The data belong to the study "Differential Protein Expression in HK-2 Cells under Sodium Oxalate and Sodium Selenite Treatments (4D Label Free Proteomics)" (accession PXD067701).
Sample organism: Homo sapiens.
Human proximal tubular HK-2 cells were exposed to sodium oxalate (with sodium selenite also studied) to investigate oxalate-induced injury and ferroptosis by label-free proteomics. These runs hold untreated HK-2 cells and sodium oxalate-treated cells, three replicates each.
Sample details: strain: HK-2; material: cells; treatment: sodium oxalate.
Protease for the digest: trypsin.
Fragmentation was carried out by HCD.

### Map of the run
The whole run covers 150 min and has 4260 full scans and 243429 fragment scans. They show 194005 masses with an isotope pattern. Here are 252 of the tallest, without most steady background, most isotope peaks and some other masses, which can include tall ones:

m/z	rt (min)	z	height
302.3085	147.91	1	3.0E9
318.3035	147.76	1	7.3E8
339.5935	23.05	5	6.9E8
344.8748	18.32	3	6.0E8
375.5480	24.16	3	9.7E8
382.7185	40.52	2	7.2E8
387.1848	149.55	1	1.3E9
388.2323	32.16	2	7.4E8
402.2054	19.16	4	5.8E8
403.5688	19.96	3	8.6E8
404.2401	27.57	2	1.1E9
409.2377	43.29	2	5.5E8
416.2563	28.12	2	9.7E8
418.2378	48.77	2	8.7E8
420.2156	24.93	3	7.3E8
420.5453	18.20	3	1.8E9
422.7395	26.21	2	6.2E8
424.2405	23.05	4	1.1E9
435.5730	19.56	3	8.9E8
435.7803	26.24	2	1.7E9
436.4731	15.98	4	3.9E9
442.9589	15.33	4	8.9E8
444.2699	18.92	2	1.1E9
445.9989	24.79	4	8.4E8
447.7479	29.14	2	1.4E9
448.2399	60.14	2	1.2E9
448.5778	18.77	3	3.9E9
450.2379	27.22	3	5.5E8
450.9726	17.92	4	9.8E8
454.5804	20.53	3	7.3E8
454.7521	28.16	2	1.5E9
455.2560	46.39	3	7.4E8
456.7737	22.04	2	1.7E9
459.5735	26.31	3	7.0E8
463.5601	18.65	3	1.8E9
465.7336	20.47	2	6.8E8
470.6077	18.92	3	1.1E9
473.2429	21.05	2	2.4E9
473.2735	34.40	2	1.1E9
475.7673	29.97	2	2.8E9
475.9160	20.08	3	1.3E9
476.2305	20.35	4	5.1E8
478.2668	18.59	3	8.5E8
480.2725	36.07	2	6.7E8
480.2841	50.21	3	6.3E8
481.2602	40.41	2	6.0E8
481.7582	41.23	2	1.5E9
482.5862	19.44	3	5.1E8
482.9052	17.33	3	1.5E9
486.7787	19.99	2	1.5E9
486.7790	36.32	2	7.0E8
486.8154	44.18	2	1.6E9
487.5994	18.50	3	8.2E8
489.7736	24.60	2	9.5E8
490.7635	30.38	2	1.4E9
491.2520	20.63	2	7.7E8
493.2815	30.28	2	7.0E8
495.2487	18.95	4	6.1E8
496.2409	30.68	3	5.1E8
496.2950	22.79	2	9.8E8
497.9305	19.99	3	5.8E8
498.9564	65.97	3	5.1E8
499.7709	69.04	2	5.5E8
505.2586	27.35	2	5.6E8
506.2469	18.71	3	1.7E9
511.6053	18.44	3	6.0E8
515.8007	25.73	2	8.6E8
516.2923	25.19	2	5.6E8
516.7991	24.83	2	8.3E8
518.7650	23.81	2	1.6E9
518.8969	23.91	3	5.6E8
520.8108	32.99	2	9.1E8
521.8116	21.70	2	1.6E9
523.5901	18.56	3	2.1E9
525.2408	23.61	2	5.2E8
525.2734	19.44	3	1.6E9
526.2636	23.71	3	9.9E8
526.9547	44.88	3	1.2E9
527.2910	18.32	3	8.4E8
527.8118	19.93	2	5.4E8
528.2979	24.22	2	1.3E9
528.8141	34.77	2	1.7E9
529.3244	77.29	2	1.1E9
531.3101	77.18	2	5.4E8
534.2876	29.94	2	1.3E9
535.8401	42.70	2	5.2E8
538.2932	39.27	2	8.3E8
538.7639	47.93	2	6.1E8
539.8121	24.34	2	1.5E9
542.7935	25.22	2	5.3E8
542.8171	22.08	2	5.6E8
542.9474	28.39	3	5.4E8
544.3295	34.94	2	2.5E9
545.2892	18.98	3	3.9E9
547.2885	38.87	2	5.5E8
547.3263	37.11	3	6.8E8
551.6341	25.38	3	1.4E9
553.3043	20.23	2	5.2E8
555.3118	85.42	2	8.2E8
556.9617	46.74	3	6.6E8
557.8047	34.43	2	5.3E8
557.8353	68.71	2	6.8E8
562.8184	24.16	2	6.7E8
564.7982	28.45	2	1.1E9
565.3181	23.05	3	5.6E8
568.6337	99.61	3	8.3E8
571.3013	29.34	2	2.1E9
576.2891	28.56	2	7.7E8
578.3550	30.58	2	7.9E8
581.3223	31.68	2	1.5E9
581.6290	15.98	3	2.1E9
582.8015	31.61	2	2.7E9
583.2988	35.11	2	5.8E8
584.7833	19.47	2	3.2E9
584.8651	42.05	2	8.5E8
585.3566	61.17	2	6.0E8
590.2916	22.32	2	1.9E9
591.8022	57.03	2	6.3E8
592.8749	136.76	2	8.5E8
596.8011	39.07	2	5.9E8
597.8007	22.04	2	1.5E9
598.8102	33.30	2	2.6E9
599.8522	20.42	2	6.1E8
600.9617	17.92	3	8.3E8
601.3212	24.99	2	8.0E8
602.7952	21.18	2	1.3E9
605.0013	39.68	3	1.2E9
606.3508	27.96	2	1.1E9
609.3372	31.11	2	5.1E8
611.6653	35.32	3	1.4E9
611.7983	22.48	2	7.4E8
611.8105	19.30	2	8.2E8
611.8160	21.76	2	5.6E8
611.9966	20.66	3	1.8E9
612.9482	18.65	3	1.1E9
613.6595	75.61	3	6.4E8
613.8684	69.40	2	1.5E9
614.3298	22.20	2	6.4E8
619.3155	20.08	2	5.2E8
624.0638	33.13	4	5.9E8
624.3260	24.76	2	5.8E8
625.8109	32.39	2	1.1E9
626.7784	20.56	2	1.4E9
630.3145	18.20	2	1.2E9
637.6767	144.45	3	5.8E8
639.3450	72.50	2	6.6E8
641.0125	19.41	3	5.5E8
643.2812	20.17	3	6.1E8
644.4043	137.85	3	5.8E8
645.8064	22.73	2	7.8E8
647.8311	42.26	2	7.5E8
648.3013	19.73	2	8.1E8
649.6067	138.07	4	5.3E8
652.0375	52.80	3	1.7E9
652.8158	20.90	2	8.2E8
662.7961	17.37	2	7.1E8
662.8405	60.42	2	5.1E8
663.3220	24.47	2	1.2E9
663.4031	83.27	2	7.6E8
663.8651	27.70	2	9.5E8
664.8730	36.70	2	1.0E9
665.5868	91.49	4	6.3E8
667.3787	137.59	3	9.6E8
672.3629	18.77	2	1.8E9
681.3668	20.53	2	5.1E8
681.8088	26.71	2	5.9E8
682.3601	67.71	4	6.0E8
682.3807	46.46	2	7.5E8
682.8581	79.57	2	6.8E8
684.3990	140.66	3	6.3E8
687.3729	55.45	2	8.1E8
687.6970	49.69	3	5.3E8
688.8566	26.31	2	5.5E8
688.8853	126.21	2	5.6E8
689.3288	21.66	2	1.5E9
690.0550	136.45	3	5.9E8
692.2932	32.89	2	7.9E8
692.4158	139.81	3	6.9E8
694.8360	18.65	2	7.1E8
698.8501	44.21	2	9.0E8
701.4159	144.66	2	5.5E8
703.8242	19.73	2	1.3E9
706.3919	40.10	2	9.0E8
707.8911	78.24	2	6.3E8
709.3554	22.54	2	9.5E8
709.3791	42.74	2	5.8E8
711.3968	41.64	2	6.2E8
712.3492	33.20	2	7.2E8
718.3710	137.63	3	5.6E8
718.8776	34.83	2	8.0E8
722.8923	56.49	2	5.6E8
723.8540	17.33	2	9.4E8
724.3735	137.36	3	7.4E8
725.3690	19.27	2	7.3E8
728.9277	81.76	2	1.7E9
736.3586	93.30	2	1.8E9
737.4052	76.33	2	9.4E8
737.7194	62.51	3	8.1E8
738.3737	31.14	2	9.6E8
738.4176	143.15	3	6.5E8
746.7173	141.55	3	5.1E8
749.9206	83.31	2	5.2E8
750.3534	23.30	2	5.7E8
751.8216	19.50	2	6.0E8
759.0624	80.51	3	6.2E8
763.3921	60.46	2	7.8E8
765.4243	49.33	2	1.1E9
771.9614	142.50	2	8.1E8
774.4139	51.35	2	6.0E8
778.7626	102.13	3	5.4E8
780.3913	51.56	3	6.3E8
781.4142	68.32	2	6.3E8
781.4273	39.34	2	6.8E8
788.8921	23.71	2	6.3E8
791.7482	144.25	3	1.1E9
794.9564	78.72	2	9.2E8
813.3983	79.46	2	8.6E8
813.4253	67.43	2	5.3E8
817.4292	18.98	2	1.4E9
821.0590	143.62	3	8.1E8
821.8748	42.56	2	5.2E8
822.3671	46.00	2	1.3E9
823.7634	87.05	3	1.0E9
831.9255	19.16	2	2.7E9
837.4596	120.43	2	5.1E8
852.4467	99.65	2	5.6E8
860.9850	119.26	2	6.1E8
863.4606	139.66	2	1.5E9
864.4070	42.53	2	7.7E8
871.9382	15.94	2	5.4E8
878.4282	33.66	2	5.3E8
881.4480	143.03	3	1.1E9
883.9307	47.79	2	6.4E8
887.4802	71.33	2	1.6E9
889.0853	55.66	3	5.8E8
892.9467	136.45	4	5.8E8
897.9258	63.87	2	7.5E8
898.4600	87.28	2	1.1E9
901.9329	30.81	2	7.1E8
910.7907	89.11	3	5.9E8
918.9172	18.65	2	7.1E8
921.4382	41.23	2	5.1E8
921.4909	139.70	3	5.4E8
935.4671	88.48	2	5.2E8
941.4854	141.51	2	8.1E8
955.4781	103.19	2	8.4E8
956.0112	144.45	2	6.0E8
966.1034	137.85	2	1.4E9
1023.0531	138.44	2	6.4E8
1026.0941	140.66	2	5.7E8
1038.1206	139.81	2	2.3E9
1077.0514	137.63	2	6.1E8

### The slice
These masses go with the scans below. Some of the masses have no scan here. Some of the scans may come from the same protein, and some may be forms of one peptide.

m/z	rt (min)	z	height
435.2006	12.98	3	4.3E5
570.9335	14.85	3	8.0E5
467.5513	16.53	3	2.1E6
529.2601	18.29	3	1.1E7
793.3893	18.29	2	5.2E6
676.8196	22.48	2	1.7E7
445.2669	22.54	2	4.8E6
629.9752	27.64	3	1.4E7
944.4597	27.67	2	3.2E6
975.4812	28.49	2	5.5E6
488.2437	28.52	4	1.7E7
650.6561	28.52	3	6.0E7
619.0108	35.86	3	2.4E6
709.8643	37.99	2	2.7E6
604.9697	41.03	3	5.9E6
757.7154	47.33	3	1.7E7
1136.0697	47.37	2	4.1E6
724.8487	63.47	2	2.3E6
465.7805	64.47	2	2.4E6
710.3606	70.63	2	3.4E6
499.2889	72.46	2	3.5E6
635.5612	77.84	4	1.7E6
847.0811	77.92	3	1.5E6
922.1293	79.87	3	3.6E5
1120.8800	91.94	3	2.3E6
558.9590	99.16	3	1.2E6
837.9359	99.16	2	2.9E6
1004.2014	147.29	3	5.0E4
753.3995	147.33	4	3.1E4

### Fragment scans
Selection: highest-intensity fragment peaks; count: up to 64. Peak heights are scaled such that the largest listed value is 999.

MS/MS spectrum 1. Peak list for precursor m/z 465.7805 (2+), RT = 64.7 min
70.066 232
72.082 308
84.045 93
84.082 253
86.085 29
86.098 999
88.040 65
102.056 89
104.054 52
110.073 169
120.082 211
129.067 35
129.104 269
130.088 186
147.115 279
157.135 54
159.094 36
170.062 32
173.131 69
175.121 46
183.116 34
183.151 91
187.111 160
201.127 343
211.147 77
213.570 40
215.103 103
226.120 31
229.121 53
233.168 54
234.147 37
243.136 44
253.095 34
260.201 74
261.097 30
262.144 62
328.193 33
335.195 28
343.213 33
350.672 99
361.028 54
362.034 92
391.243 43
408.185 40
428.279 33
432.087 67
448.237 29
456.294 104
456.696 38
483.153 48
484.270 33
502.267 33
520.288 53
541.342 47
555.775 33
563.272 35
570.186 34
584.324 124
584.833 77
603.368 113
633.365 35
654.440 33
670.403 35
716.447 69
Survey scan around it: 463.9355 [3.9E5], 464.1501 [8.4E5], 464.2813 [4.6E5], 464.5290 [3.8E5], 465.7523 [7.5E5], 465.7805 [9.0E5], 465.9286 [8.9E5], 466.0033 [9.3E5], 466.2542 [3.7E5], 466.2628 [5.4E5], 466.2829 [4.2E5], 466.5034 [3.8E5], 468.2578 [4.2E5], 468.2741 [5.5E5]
Possible identities:
1. DVLFIAPR (prob. 0.60)
From: Nicastrin (NCSTN, Q92542), if the peptide is right
Identified fragments:
immonium P: 70.066
immonium V: 72.082
immonium L/I: 86.098
a1: 88.040
immonium F: 120.082
y1: 175.121
a2: 187.111
b2: 215.103
b3: 328.193
y3: 343.213
y4: 456.294
y5: 603.368
y6: 716.447

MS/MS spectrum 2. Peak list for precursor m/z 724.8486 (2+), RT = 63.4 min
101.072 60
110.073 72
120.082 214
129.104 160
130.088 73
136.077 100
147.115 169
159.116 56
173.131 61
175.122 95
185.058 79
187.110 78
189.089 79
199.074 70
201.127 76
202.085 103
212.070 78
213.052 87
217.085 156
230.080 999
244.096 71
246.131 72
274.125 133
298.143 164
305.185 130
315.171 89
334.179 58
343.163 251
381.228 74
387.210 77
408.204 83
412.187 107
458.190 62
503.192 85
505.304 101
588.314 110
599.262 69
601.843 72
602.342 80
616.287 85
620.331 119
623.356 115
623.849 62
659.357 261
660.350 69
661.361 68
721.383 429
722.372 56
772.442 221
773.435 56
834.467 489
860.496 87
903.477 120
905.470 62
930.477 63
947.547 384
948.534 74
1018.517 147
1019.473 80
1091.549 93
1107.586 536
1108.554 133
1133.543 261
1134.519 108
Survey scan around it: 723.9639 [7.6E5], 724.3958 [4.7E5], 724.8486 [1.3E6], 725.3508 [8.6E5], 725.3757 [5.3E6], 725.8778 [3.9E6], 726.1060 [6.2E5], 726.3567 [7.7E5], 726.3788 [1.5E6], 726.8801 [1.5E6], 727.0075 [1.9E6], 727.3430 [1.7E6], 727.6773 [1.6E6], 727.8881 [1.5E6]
Possible identities:
1. DTVDDMLANDIAR (prob. 0.99)
From: EH domain-containing protein 1 (EHD1, Q9H4M9)
Identified fragments:
y1: 175.122
a2: 189.089
b2-H2O: 199.074
b2: 217.085
b3-H2O: 298.143
y5: 588.314
y6: 659.357
y7: 772.442
y8: 903.477
y9: 1018.517
y10: 1133.543

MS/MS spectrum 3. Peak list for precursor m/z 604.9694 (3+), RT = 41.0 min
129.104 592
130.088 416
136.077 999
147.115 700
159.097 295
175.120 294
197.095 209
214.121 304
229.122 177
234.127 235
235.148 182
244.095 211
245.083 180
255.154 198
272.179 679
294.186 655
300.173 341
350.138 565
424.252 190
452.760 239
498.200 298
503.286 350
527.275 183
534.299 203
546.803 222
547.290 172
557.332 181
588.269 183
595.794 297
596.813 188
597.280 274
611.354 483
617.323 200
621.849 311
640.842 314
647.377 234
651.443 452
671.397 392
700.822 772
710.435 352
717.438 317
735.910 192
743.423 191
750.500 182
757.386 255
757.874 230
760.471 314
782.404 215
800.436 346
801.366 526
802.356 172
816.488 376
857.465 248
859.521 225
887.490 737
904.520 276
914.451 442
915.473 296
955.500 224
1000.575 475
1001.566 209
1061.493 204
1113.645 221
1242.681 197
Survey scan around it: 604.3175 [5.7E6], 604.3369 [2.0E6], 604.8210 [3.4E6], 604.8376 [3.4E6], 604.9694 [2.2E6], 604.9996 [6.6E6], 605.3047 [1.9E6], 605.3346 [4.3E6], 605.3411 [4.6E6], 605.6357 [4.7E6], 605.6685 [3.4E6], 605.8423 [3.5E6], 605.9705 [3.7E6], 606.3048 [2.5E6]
Possible identities: unidentified

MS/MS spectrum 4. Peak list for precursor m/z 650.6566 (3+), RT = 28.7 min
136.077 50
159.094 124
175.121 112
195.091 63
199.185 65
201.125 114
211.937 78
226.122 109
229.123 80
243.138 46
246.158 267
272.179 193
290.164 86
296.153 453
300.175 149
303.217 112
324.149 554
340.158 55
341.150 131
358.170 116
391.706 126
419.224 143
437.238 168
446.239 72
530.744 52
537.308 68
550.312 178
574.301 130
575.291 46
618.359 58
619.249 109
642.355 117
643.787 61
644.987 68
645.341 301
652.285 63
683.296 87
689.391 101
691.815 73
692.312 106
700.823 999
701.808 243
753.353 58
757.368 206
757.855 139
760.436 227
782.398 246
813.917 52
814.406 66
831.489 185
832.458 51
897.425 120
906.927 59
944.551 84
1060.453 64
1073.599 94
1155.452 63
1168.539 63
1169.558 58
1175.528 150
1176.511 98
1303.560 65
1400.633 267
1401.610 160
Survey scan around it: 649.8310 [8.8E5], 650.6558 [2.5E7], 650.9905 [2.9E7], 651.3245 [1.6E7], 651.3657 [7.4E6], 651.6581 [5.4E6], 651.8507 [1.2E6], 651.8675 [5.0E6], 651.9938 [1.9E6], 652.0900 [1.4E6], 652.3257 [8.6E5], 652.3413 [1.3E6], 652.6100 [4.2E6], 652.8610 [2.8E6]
Possible identities:
1. HWILPQDYDHAQAEAR (prob. 0.99)
From: Reticulocalbin-1 (RCN1, Q15293)
Identified fragments:
immonium Y: 136.077
immonium W: 159.094
y1: 175.121
internal PQ: 226.122
y2: 246.158
internal WI-CO: 272.179
a2: 296.153
internal WI: 300.175
b2: 324.149
internal PQD: 341.150
y3-NH3: 358.170
y7++: 391.706
b3-H2O: 419.224
b3: 437.238
y4: 446.239
y9++: 530.744
b4: 550.312
y5: 574.301
y11-NH3++: 643.787
precursor-NH3+++: 644.987
y6: 645.341
y11++: 652.285
y12-H2O++: 691.815
y12-NH3++: 692.312
y12++: 700.823
y13++: 757.368
y7: 782.398
y14++: 813.917
y8: 897.425
y15++: 906.927
b9: 1168.539
y10: 1175.528
y11: 1303.560
y12: 1400.633

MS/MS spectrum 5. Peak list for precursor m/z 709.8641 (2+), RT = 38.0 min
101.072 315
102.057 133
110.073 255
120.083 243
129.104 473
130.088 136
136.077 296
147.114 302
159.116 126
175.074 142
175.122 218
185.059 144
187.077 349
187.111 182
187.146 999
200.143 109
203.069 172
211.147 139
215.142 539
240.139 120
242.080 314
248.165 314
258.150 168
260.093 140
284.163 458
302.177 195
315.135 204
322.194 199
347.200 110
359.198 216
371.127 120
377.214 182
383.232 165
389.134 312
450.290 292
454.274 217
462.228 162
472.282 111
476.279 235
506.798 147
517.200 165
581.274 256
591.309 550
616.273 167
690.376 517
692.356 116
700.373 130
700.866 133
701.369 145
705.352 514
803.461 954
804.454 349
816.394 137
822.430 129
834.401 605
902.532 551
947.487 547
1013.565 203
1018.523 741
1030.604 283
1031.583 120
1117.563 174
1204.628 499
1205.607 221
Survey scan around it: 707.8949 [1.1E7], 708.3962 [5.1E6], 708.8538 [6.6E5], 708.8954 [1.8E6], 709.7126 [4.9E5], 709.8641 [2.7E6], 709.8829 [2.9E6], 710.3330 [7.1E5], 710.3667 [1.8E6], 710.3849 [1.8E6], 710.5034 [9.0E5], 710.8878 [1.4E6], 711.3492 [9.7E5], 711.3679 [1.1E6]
Possible identities:
1. DSGEQVLVDVETK (prob. 0.99)
From: Small ribosomal subunit protein mS25 (MRPS25, P82663)
Identified fragments:
immonium Q: 101.072
immonium E: 102.057
y1-H2O: 129.104
y1-NH3: 130.088
y1: 147.114
a2: 175.074
b2-H2O: 185.059
b2: 203.069
b3-H2O: 242.080
y2: 248.165
b3: 260.093
internal GEQ: 315.135
y3-H2O: 359.198
b4-H2O: 371.127
y3: 377.214
b4: 389.134
y4: 476.279
y9-H2O++: 506.798
b5: 517.200
y5: 591.309
b6: 616.273
y6: 690.376
precursor-H2O++: 700.866
precursor-H2O++ iso1: 701.369
y7: 803.461
y8: 902.532
y9-NH3: 1013.565
y9: 1030.604

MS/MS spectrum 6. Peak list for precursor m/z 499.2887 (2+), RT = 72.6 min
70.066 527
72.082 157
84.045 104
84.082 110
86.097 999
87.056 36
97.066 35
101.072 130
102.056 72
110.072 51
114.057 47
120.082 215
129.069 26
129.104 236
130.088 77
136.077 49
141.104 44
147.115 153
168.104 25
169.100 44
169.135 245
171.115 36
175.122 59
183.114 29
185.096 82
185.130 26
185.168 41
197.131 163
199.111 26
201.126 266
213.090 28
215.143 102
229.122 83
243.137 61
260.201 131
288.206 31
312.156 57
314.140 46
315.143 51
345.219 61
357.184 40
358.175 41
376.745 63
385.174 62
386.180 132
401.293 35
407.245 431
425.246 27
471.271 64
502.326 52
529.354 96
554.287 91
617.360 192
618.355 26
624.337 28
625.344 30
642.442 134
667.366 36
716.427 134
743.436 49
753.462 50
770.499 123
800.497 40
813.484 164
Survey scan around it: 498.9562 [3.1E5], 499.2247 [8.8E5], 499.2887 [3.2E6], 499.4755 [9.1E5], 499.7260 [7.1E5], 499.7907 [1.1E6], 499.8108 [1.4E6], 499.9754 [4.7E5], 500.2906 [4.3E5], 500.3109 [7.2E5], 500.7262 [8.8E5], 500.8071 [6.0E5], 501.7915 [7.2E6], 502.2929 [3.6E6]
Possible identities:
1. (ac)-AAPVDLELK (prob. 0.99)
From: Prefoldin subunit 1 (PFDN1, O60925)
Identified fragments:
immonium P: 70.066
immonium V: 72.082
immonium E-H2O: 84.045
immonium K-NH3: 84.082
immonium L/I: 86.097
immonium E: 102.056
b1: 114.057
y1-H2O: 129.104
y1-NH3: 130.088
internal AP-CO: 141.104
y1: 147.115
internal AP: 169.100
internal PV-CO: 169.135
b2: 185.096
internal PV: 197.131
internal DL-CO: 201.126
internal LE-CO: 215.143
internal DL: 229.122
internal LE: 243.137
y2: 260.201
y7++: 407.245
internal PVDL: 425.246
y4: 502.326
internal PVDLE: 554.287
y5: 617.360
y6: 716.427
y7: 813.484

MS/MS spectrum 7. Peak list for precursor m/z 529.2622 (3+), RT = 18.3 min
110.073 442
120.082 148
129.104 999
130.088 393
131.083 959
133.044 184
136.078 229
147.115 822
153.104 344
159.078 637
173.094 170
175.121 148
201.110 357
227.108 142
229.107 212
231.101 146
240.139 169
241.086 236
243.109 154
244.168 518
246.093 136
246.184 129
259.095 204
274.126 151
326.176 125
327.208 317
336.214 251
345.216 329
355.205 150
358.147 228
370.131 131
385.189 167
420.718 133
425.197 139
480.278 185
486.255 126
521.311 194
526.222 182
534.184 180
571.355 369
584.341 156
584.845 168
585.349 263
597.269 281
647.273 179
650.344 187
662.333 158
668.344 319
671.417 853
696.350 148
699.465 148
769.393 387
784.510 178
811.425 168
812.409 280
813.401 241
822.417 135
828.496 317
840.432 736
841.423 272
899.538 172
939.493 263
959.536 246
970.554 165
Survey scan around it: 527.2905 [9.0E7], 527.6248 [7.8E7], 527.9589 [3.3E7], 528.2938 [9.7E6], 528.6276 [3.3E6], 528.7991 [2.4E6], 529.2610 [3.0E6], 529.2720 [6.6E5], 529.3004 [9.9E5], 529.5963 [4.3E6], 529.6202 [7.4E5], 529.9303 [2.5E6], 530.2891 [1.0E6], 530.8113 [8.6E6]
Possible identities:
1. MNQC(cam)LVATGTHEPK (prob. 0.99)
From: Urokinase plasminogen activator surface receptor (PLAUR, Q03405)
Identified fragments:
immonium H: 110.073
y1-H2O: 129.104
y1-NH3: 130.088
immonium C(cam): 133.044
y1: 147.115
y2: 244.168
b2: 246.093
y3-H2O: 355.205
y8++: 420.718
b4: 534.184
b5: 647.273
y12-NH3++: 662.333
y6: 668.344
y7: 769.393
y8-H2O: 822.417
y8: 840.432
y9: 939.493

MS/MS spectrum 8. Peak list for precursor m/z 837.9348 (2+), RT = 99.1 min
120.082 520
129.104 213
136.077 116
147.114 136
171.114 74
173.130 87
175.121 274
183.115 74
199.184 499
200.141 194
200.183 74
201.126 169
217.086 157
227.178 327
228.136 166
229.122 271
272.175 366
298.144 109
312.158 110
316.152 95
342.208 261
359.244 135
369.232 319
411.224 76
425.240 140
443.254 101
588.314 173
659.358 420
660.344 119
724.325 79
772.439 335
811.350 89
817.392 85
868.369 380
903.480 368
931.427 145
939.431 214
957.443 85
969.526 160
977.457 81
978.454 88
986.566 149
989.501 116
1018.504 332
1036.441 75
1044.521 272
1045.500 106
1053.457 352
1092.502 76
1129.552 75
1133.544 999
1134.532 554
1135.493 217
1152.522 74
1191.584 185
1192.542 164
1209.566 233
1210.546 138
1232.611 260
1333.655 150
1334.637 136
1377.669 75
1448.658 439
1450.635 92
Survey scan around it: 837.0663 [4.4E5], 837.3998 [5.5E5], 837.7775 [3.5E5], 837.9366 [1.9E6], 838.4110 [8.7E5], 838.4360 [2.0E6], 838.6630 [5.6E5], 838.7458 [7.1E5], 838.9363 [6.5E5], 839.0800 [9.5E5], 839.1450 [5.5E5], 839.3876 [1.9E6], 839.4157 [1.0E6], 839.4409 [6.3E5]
Relative to scan 2, this peptide measures about 226.17 Da heavier. Shared peaks include scan 2's y1, y5, y6, y7, y8, y9 and y10. Moved by the same mass: scan 2's b2 to 443.254 (b4 here).
Possible identities:
1. LLDTVDDMLANDIAR (prob. 0.99)
From: EH domain-containing protein 1 (EHD1, Q9H4M9)
Identified fragments:
y1: 175.121
a2: 199.184
b2: 227.178
internal DTV-H2O: 298.144
internal DTV: 316.152
b3: 342.208
y3: 359.244
b4-H2O: 425.240
b4: 443.254
y5: 588.314
y6: 659.358
y7: 772.439
y8: 903.480
y9: 1018.504
y10: 1133.544
y11: 1232.611
y12: 1333.655
y13: 1448.658

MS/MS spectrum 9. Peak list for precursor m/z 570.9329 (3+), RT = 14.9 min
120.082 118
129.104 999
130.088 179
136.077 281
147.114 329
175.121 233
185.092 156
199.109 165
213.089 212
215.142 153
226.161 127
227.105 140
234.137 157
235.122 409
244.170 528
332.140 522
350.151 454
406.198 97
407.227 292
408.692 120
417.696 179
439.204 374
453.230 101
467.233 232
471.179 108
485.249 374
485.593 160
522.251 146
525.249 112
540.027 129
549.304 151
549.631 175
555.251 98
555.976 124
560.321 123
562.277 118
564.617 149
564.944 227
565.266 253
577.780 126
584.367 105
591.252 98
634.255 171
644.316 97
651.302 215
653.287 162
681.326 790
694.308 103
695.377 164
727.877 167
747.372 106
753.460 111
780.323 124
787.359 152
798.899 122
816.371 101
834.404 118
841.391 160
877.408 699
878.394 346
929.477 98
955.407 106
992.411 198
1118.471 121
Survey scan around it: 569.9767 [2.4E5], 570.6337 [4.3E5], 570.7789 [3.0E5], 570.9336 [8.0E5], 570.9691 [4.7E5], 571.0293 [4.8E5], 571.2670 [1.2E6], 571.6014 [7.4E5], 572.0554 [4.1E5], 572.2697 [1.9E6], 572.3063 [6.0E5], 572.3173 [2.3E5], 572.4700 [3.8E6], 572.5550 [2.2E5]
Possible identities:
1. HPDPGSKDPEEDYPK (prob. 0.99)
From: Set1/Ash2 histone methyltransferase complex subunit ASH2 (ASH2L, Q9UBL3)
Identified fragments:
y1-H2O: 129.104
y1-NH3: 130.088
immonium Y: 136.077
y1: 147.114
internal PD-CO: 185.092
internal PE-CO: 199.109
internal PD: 213.089
internal PE: 227.105
b2: 235.122
y2: 244.170
b3-H2O: 332.140
b3: 350.151
y3: 407.227
b8-H2O++: 408.692
b8++: 417.696
y7++: 439.204
internal DPEE: 471.179
y4: 522.251
b6: 591.252
y5: 651.302
y12++: 681.326
y14++: 787.359
b8-H2O: 816.371
y7: 877.408
y8: 992.411

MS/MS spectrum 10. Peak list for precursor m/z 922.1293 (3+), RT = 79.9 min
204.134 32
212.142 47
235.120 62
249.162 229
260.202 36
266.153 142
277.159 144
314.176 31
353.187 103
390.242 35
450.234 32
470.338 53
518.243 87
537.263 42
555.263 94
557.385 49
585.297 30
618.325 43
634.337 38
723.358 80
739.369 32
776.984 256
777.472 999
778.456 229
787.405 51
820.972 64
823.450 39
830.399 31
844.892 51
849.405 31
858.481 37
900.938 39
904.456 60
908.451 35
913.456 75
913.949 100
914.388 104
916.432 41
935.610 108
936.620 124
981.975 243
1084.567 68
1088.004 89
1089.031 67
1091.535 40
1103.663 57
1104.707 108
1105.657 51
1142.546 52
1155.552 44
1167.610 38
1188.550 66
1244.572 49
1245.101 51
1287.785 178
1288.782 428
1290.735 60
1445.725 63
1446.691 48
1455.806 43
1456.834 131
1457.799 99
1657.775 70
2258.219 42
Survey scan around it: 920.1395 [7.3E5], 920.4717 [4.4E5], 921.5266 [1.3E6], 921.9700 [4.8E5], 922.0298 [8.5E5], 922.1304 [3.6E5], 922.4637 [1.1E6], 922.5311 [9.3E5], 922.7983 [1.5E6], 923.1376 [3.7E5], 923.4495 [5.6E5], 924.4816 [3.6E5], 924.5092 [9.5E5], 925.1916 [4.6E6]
Possible identities:
1. YILAEPDPHAPDPEKLELDC(cam)WAGK (prob. 0.85)
From: Set1/Ash2 histone methyltransferase complex subunit ASH2 (ASH2L, Q9UBL3)
Identified fragments:
y2: 204.134
a2: 249.162
b2: 277.159
b3: 390.242
y9-H2O++: 537.263
y12++: 723.358
y7: 849.405
precursor-NH3+++: 916.432
y17++: 981.975
y19++: 1088.004
y9: 1091.535
y22++: 1244.572
y12: 1445.725
y14: 1657.775

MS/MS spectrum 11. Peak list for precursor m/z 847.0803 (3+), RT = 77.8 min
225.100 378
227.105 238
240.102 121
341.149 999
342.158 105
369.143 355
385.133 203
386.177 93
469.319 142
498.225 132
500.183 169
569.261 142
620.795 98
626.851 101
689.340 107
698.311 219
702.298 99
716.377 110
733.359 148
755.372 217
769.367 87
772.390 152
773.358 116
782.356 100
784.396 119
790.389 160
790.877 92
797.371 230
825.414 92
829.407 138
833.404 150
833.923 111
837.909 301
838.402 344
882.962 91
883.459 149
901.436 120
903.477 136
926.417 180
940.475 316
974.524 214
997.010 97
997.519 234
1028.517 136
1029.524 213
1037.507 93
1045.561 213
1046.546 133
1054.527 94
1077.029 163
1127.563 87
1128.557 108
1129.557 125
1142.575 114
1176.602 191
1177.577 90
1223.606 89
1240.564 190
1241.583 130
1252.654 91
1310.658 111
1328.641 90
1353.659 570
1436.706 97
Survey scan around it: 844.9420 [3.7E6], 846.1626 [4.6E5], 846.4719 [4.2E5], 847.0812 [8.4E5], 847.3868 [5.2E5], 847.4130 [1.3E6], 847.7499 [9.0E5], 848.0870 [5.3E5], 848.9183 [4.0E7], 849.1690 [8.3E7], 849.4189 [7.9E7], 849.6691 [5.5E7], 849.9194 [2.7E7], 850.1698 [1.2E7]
Possible identities:
1. EEQC(cam)LDVVTHWIQEGEEGRPK (prob. 0.90)
From: Urokinase plasminogen activator surface receptor (PLAUR, Q03405)
Identified fragments:
b3-H2O: 369.143
y12++: 733.359
y7-NH3: 755.372
y7: 772.390
y15++: 882.962
y15++ iso1: 883.459
y8: 901.436
y16++: 940.475
y17++: 997.010
y18++: 1077.029
y10: 1142.575
y11-H2O: 1310.658
y11: 1328.641

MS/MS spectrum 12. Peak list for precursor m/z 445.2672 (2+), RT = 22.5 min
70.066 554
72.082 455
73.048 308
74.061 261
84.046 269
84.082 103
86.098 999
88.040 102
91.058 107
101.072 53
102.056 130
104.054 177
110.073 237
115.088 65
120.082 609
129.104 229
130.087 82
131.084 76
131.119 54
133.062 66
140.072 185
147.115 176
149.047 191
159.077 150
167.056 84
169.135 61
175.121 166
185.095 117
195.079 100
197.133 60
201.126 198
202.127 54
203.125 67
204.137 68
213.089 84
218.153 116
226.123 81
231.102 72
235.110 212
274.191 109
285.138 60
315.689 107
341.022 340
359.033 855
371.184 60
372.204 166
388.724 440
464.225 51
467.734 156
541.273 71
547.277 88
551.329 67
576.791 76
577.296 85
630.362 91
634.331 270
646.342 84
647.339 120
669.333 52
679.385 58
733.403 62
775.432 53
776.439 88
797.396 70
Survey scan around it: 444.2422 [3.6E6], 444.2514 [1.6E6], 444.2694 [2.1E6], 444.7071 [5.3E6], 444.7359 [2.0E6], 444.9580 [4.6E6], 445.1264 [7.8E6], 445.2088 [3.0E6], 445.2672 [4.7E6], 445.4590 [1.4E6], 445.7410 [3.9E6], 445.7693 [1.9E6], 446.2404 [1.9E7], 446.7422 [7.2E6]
Possible identities:
1. IPQIQYK (prob. 0.60)
From: Small ribosomal subunit protein mS25 (MRPS25, P82663), if the peptide is right
Identified fragments:
immonium P: 70.066
immonium Q-NH3: 84.046
immonium K-NH3: 84.082
immonium L/I: 86.098
immonium Q: 101.072
y1-H2O: 129.104
y1-NH3: 130.087
y1: 147.115
y6++: 388.724
y4: 551.329
y5: 679.385
y6: 776.439

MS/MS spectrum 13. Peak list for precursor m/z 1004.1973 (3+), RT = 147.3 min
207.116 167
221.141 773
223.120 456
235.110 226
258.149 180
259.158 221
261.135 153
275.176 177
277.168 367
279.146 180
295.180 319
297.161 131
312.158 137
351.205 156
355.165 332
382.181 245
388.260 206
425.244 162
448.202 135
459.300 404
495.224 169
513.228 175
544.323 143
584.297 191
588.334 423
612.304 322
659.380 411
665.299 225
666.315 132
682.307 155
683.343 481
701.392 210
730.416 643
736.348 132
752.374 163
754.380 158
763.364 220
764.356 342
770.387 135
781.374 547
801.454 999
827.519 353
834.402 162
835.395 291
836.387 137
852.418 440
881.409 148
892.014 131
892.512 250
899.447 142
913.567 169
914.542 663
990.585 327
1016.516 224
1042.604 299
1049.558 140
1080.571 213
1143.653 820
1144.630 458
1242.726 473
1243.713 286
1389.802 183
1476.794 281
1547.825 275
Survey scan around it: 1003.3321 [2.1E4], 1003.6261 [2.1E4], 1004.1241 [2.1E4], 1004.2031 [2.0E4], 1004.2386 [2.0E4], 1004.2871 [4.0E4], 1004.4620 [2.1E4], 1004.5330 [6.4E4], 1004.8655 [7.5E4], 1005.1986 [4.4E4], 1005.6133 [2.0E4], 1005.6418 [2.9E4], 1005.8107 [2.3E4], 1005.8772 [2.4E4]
Possible identities:
1. SFFWNVAPGAESAVASFVTQLAAAEALQK (prob. 0.99)
From: Nicastrin (NCSTN, Q92542)
Identified fragments:
a2: 207.116
b2: 235.110
y2-NH3: 258.149
y2: 275.176
internal APGA: 297.161
internal PGAE: 355.165
b3: 382.181
y3: 388.260
internal FWN: 448.202
y4: 459.300
y5: 588.334
y6: 659.380
b5: 682.307
y7: 730.416
b6-H2O: 763.364
b6-NH3: 764.356
b6: 781.374
y8: 801.454
b7-H2O: 834.402
b7-NH3: 835.395
b7: 852.418
y9: 914.542
y10: 1042.604
y11: 1143.653
y12: 1242.726
y13: 1389.802

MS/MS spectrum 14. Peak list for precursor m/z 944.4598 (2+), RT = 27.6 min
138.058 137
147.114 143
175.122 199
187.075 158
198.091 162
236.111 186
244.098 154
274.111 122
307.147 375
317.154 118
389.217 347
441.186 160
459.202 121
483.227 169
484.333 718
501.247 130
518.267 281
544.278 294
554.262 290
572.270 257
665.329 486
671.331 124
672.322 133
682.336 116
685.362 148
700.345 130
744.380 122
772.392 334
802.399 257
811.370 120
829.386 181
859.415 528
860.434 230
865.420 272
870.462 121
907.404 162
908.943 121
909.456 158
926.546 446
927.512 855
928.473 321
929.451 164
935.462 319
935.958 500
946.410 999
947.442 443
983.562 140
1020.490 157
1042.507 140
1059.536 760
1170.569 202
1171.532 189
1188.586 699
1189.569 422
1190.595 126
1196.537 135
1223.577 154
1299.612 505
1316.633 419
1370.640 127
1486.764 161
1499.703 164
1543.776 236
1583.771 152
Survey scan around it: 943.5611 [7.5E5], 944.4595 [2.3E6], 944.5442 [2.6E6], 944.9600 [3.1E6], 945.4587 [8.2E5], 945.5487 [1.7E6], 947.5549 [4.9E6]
Possible identities:
1. ASGEGGLQELSGHFENQK (prob. 0.99)
From: Drebrin (DBN1, Q16643)
Identified fragments:
y1: 147.114
internal GE: 187.075
b3-H2O: 198.091
y3: 389.217
b6-H2O: 441.186
y4: 518.267
a7: 544.278
b7-H2O: 554.262
b7: 572.270
y5: 665.329
b8-H2O: 682.336
b8: 700.345
y14++: 772.392
y6: 802.399
b9-H2O: 811.370
b9: 829.386
y7: 859.415
y16++: 865.420
y17++: 908.943
precursor-H2O++: 935.462
precursor-NH3++: 935.958
y9-NH3: 1042.507
y9: 1059.536
y10-H2O: 1170.569
y10-NH3: 1171.532
y10: 1188.586
b13: 1223.577
y11-NH3: 1299.612
y11: 1316.633
b14: 1370.640
y13: 1486.764
b15: 1499.703
y14: 1543.776

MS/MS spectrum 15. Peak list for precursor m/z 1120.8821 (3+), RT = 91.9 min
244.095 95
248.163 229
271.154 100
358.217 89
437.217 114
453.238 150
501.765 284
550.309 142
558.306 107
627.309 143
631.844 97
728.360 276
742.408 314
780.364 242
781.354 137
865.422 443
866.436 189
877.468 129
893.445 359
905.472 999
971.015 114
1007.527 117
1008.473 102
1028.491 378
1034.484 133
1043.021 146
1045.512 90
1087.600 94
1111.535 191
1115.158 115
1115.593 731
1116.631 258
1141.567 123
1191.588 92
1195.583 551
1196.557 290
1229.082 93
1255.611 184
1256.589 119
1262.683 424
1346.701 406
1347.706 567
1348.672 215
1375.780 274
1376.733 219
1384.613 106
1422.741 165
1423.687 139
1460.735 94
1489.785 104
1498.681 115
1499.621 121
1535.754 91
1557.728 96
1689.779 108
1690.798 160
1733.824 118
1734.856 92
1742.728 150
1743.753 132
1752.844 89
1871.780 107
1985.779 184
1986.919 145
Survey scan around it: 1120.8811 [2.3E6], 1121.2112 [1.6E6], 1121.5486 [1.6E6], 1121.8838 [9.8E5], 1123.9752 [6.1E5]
Possible identities:
1. GLMPGLTFSNELISRDEGLHC(cam)DFAC(cam)LMFK with an M+2 precursor (prob. 0.40)
From: Ribonucleoside-diphosphate reductase subunit M2 (RRM2, P31350), if the peptide is right
Identified fragments:
b16++: 866.436
b14: 1460.735
y12: 1498.681
y14: 1742.728

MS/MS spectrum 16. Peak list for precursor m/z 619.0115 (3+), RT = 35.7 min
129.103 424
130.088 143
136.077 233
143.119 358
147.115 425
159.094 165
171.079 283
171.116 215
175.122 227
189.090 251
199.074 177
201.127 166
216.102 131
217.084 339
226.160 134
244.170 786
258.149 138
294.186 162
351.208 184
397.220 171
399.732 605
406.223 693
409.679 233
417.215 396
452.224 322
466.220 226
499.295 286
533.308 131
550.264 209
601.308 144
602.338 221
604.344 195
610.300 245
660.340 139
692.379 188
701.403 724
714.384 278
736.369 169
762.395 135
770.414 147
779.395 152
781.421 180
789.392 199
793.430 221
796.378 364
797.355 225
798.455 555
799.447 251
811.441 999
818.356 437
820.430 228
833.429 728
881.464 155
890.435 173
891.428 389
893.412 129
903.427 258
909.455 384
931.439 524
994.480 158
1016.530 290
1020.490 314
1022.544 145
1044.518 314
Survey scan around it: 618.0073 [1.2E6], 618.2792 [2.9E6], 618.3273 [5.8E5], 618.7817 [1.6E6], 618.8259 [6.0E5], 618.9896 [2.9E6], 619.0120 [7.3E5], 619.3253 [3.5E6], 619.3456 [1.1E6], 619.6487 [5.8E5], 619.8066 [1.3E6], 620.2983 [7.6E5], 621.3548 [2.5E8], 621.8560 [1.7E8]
Possible identities:
1. GLSLVDKENTPPALSGTR (prob. 0.90)
From: Ribonucleoside-diphosphate reductase subunit M2 (RRM2, P31350)
Identified fragments:
a2: 143.119
b2: 171.116
y1: 175.122
b3: 258.149
y7++: 351.208
y8++: 399.732
y5: 533.308
y6: 604.344
y7: 701.403
y8-NH3: 781.421
y8: 798.455
y15++: 799.447

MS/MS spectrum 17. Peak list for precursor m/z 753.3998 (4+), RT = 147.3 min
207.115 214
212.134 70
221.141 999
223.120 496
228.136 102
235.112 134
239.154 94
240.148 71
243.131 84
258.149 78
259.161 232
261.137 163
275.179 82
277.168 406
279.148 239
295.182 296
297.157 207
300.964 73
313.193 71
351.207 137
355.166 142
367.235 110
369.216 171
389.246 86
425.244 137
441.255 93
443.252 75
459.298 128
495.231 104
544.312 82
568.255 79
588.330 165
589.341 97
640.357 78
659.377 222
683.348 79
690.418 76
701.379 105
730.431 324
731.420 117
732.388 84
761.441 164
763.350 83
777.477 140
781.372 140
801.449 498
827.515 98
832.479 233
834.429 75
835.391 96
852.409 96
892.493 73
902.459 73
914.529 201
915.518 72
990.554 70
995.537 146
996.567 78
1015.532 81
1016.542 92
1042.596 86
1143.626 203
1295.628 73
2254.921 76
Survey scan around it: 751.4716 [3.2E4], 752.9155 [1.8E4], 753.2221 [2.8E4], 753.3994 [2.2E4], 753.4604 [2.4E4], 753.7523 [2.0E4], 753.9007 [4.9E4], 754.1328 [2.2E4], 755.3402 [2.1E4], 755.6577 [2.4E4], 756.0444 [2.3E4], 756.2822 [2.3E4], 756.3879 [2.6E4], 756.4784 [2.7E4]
Same neutral mass as scan 13, at another charge and at about the same time. Shared peaks include that scan's b6, b7, y4, y5, y6, y8, y9 and y10.
Possible identities:
1. SFFWNVAPGAESAVASFVTQLAAAEALQK (prob. 0.90)
From: Nicastrin (NCSTN, Q92542)
Identified fragments:
a2: 207.115
b2: 235.112
y2-NH3: 258.149
internal APGA: 297.157
internal PGAE: 355.166
y4: 459.298
b4: 568.255
y5: 588.330
y6: 659.377
b6-H2O: 763.350
b6: 781.372
y8: 801.449
b7-NH3: 835.391
b7: 852.409
y9: 914.529
y10: 1042.596
y11: 1143.626

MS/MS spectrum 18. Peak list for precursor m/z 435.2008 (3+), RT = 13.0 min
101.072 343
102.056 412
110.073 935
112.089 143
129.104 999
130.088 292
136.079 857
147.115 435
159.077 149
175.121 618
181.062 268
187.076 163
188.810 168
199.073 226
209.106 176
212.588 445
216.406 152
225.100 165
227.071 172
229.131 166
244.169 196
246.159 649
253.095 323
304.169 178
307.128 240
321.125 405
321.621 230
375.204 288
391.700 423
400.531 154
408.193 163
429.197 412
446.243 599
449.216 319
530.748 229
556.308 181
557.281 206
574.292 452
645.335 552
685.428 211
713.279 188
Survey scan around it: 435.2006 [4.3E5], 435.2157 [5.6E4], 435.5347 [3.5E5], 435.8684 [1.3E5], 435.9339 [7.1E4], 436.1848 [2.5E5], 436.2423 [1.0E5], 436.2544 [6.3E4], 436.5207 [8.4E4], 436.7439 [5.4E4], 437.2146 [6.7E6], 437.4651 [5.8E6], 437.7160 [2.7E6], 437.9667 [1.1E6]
Against scan 4, this peptide measures about 646.37 Da lighter. The peaks in common include that scan's y1, y2, y4, y5, y6, y7++ and y9++.
Possible identities:
1. QDYDHAQAEAR (prob. 0.99)
From: Reticulocalbin-1 (RCN1, Q15293)
Identified fragments:
a1: 101.072
immonium E: 102.056
immonium H: 110.073
immonium R-NH3: 112.089
immonium Y: 136.079
y1: 175.121
internal HA: 209.106
internal DH-CO: 225.100
b2-NH3: 227.071
y2-NH3: 229.131
y2: 246.159
internal DH: 253.095
b5-H2O++: 321.125
y3: 375.204
y7++: 391.700
precursor-H2O+++: 429.197
y4: 446.243
y8++: 449.216
y9++: 530.748
y5-NH3: 557.281
y5: 574.292
y6: 645.335

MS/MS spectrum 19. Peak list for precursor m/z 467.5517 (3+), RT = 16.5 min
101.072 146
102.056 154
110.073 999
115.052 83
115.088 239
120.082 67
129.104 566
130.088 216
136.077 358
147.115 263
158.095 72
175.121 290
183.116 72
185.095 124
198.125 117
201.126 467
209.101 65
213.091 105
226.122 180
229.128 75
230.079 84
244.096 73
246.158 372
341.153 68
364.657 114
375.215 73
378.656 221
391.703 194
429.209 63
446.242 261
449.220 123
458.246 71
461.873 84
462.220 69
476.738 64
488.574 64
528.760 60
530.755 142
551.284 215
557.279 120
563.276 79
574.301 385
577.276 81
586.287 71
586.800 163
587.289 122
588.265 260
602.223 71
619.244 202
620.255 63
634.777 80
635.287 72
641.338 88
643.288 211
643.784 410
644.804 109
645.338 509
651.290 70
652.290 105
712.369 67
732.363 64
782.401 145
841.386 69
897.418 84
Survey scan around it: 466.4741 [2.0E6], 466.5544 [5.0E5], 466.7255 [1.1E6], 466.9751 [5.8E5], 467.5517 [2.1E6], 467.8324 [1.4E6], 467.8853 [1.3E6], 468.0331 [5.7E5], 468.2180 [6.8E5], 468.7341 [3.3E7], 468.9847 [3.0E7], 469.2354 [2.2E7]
Compared with scan 18, this peptide measures about 97.05 Da heavier. Shared peaks include scan 18's y1, y2, y4, y5, y6, y7++, y8++ and y9++.
Possible identities:
1. PQDYDHAQAEAR (prob. 0.99)
From: Reticulocalbin-1 (RCN1, Q15293)
Identified fragments:
immonium Q: 101.072
immonium E: 102.056
immonium H: 110.073
immonium Y: 136.077
y1-NH3: 158.095
y1: 175.121
a2: 198.125
b2: 226.122
internal QD: 244.096
y2: 246.158
b3: 341.153
b6++: 378.656
y7++: 391.703
y4: 446.242
y8++: 449.220
precursor-NH3+++: 461.873
y9++: 530.755
y5-NH3: 557.279
y5: 574.301
y10++: 588.265
b5-NH3: 602.223
b5: 619.244
y11-H2O++: 643.288
y11-NH3++: 643.784
y6: 645.338
y11++: 652.290
y7: 782.401

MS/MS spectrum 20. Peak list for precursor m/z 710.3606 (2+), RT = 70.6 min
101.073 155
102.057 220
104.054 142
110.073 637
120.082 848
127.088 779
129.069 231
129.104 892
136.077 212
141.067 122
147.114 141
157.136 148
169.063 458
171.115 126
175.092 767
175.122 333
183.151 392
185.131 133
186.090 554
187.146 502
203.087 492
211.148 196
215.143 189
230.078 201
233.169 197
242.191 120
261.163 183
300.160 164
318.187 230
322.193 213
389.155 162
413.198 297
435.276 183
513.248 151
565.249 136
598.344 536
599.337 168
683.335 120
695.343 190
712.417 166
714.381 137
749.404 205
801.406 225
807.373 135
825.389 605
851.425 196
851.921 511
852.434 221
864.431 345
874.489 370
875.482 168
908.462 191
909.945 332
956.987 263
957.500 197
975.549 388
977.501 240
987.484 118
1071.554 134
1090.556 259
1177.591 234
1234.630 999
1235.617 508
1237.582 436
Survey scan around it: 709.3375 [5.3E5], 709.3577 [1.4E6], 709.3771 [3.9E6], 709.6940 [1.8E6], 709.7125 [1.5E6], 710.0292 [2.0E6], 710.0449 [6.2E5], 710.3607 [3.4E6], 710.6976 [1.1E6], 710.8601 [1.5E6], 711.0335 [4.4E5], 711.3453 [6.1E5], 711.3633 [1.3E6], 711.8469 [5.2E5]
Possible identities:
1. GQGSDTYIYIFR (prob. 0.99)
From: Cation-dependent mannose-6-phosphate receptor (M6PR, P20645)
Identified fragments:
immonium Q: 101.073
immonium F: 120.082
immonium Y: 136.077
b2-NH3: 169.063
y1: 175.122
b2: 186.090
y2: 322.193
y3: 435.276
y4: 598.344
y6: 874.489
y7: 975.549
y8: 1090.556
y9: 1177.591
y10: 1234.630

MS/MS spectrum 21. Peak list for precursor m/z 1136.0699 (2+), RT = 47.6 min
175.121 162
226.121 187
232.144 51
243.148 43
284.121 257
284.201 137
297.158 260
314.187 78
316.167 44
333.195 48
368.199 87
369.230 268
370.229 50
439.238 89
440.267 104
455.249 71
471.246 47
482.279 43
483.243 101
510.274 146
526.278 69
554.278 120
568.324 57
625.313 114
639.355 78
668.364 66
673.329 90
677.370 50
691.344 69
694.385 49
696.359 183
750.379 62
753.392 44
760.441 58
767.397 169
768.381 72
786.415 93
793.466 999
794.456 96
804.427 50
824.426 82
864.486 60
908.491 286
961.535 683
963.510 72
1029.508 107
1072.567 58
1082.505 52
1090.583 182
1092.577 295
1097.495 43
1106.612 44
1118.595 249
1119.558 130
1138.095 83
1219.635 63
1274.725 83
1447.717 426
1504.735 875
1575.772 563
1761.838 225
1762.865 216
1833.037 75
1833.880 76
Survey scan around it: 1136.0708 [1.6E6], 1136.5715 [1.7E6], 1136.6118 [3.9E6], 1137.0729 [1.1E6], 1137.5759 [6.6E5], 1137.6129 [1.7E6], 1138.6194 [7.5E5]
Possible identities:
1. AAAPQAWAGPMEEPPQAQAPPR (prob. 0.99)
From: Drebrin (DBN1, Q16643)
Identified fragments:
y1: 175.121
internal PQ: 226.121
internal APQ: 297.158
internal AAPQ: 368.199
y3: 369.230
b5: 439.238
y4: 440.267
a6: 482.279
internal PQAW: 483.243
b6: 510.274
internal PQAWA: 554.278
y5: 568.324
y6: 639.355
a7: 668.364
b7: 696.359
b8-NH3: 750.379
b8: 767.397
b9: 824.426
y8: 864.486
y9: 961.535
y19++: 1029.508
y10-H2O: 1072.567
y10: 1090.583
y11: 1219.635
y13: 1447.717
y14: 1504.735
y15: 1575.772
y16: 1761.838

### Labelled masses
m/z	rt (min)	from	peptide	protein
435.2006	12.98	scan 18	QDYDHAQAEAR	RCN1
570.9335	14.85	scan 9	HPDPGSKDPEEDYPK	ASH2L
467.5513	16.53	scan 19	PQDYDHAQAEAR	RCN1
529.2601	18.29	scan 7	MNQC(cam)LVATGTHEPK	PLAUR
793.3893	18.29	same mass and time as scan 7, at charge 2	MNQC(cam)LVATGTHEPK	PLAUR
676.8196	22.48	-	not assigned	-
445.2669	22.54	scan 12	IPQIQYK (uncertain)	MRPS25, if the peptide is right
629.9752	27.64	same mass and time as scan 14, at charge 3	ASGEGGLQELSGHFENQK	DBN1
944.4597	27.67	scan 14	ASGEGGLQELSGHFENQK	DBN1
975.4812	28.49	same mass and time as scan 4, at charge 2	HWILPQDYDHAQAEAR	RCN1
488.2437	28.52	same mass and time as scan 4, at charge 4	HWILPQDYDHAQAEAR	RCN1
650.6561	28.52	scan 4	HWILPQDYDHAQAEAR	RCN1
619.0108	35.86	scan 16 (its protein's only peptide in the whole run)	GLSLVDKENTPPALSGTR	RRM2 (rests on one peptide)
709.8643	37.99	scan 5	DSGEQVLVDVETK	MRPS25
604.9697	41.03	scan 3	not assigned	-
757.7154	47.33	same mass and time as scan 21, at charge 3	AAAPQAWAGPMEEPPQAQAPPR	DBN1
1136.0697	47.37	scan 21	AAAPQAWAGPMEEPPQAQAPPR	DBN1
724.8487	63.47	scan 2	DTVDDMLANDIAR	EHD1
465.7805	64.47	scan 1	DVLFIAPR (uncertain)	NCSTN, if the peptide is right
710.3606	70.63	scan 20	GQGSDTYIYIFR	M6PR
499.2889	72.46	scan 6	(ac)-AAPVDLELK	PFDN1
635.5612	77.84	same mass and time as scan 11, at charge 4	EEQC(cam)LDVVTHWIQEGEEGRPK	PLAUR
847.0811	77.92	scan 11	EEQC(cam)LDVVTHWIQEGEEGRPK	PLAUR
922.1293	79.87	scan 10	YILAEPDPHAPDPEKLELDC(cam)WAGK	ASH2L
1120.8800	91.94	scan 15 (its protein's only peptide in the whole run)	GLMPGLTFSNELISRDEGLHC(cam)DFAC(cam)LMFK with an M+2 precursor (only a guess)	RRM2, if the peptide is right (rests on one peptide)
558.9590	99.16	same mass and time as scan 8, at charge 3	LLDTVDDMLANDIAR	EHD1
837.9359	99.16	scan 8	LLDTVDDMLANDIAR	EHD1
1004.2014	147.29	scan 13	SFFWNVAPGAESAVASFVTQLAAAEALQK	NCSTN
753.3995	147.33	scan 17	SFFWNVAPGAESAVASFVTQLAAAEALQK	NCSTN

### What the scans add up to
- Scans 2 and 8: 2 peptides of EH domain-containing protein 1 (EHD1, Q9H4M9). These scans cover residues 378-392 of its 534 residues.
- Scans 4, 18 and 19: 3 peptides of Reticulocalbin-1 (RCN1, Q15293). These scans cover residues 271-286 of its 331 residues.
- Scans 7 and 11: 2 peptides of Urokinase plasminogen activator surface receptor (PLAUR, Q03405). These scans cover residues 141-161 and 241-254 of its 335 residues.
- Scans 9 and 10: 2 peptides of Set1/Ash2 histone methyltransferase complex subunit ASH2 (ASH2L, Q9UBL3). These scans cover residues 239-253 and 343-366 of its 628 residues.
- Scans 14 and 21: 2 peptides of Drebrin (DBN1, Q16643). These scans cover residues 45-62 and 391-412 of its 649 residues.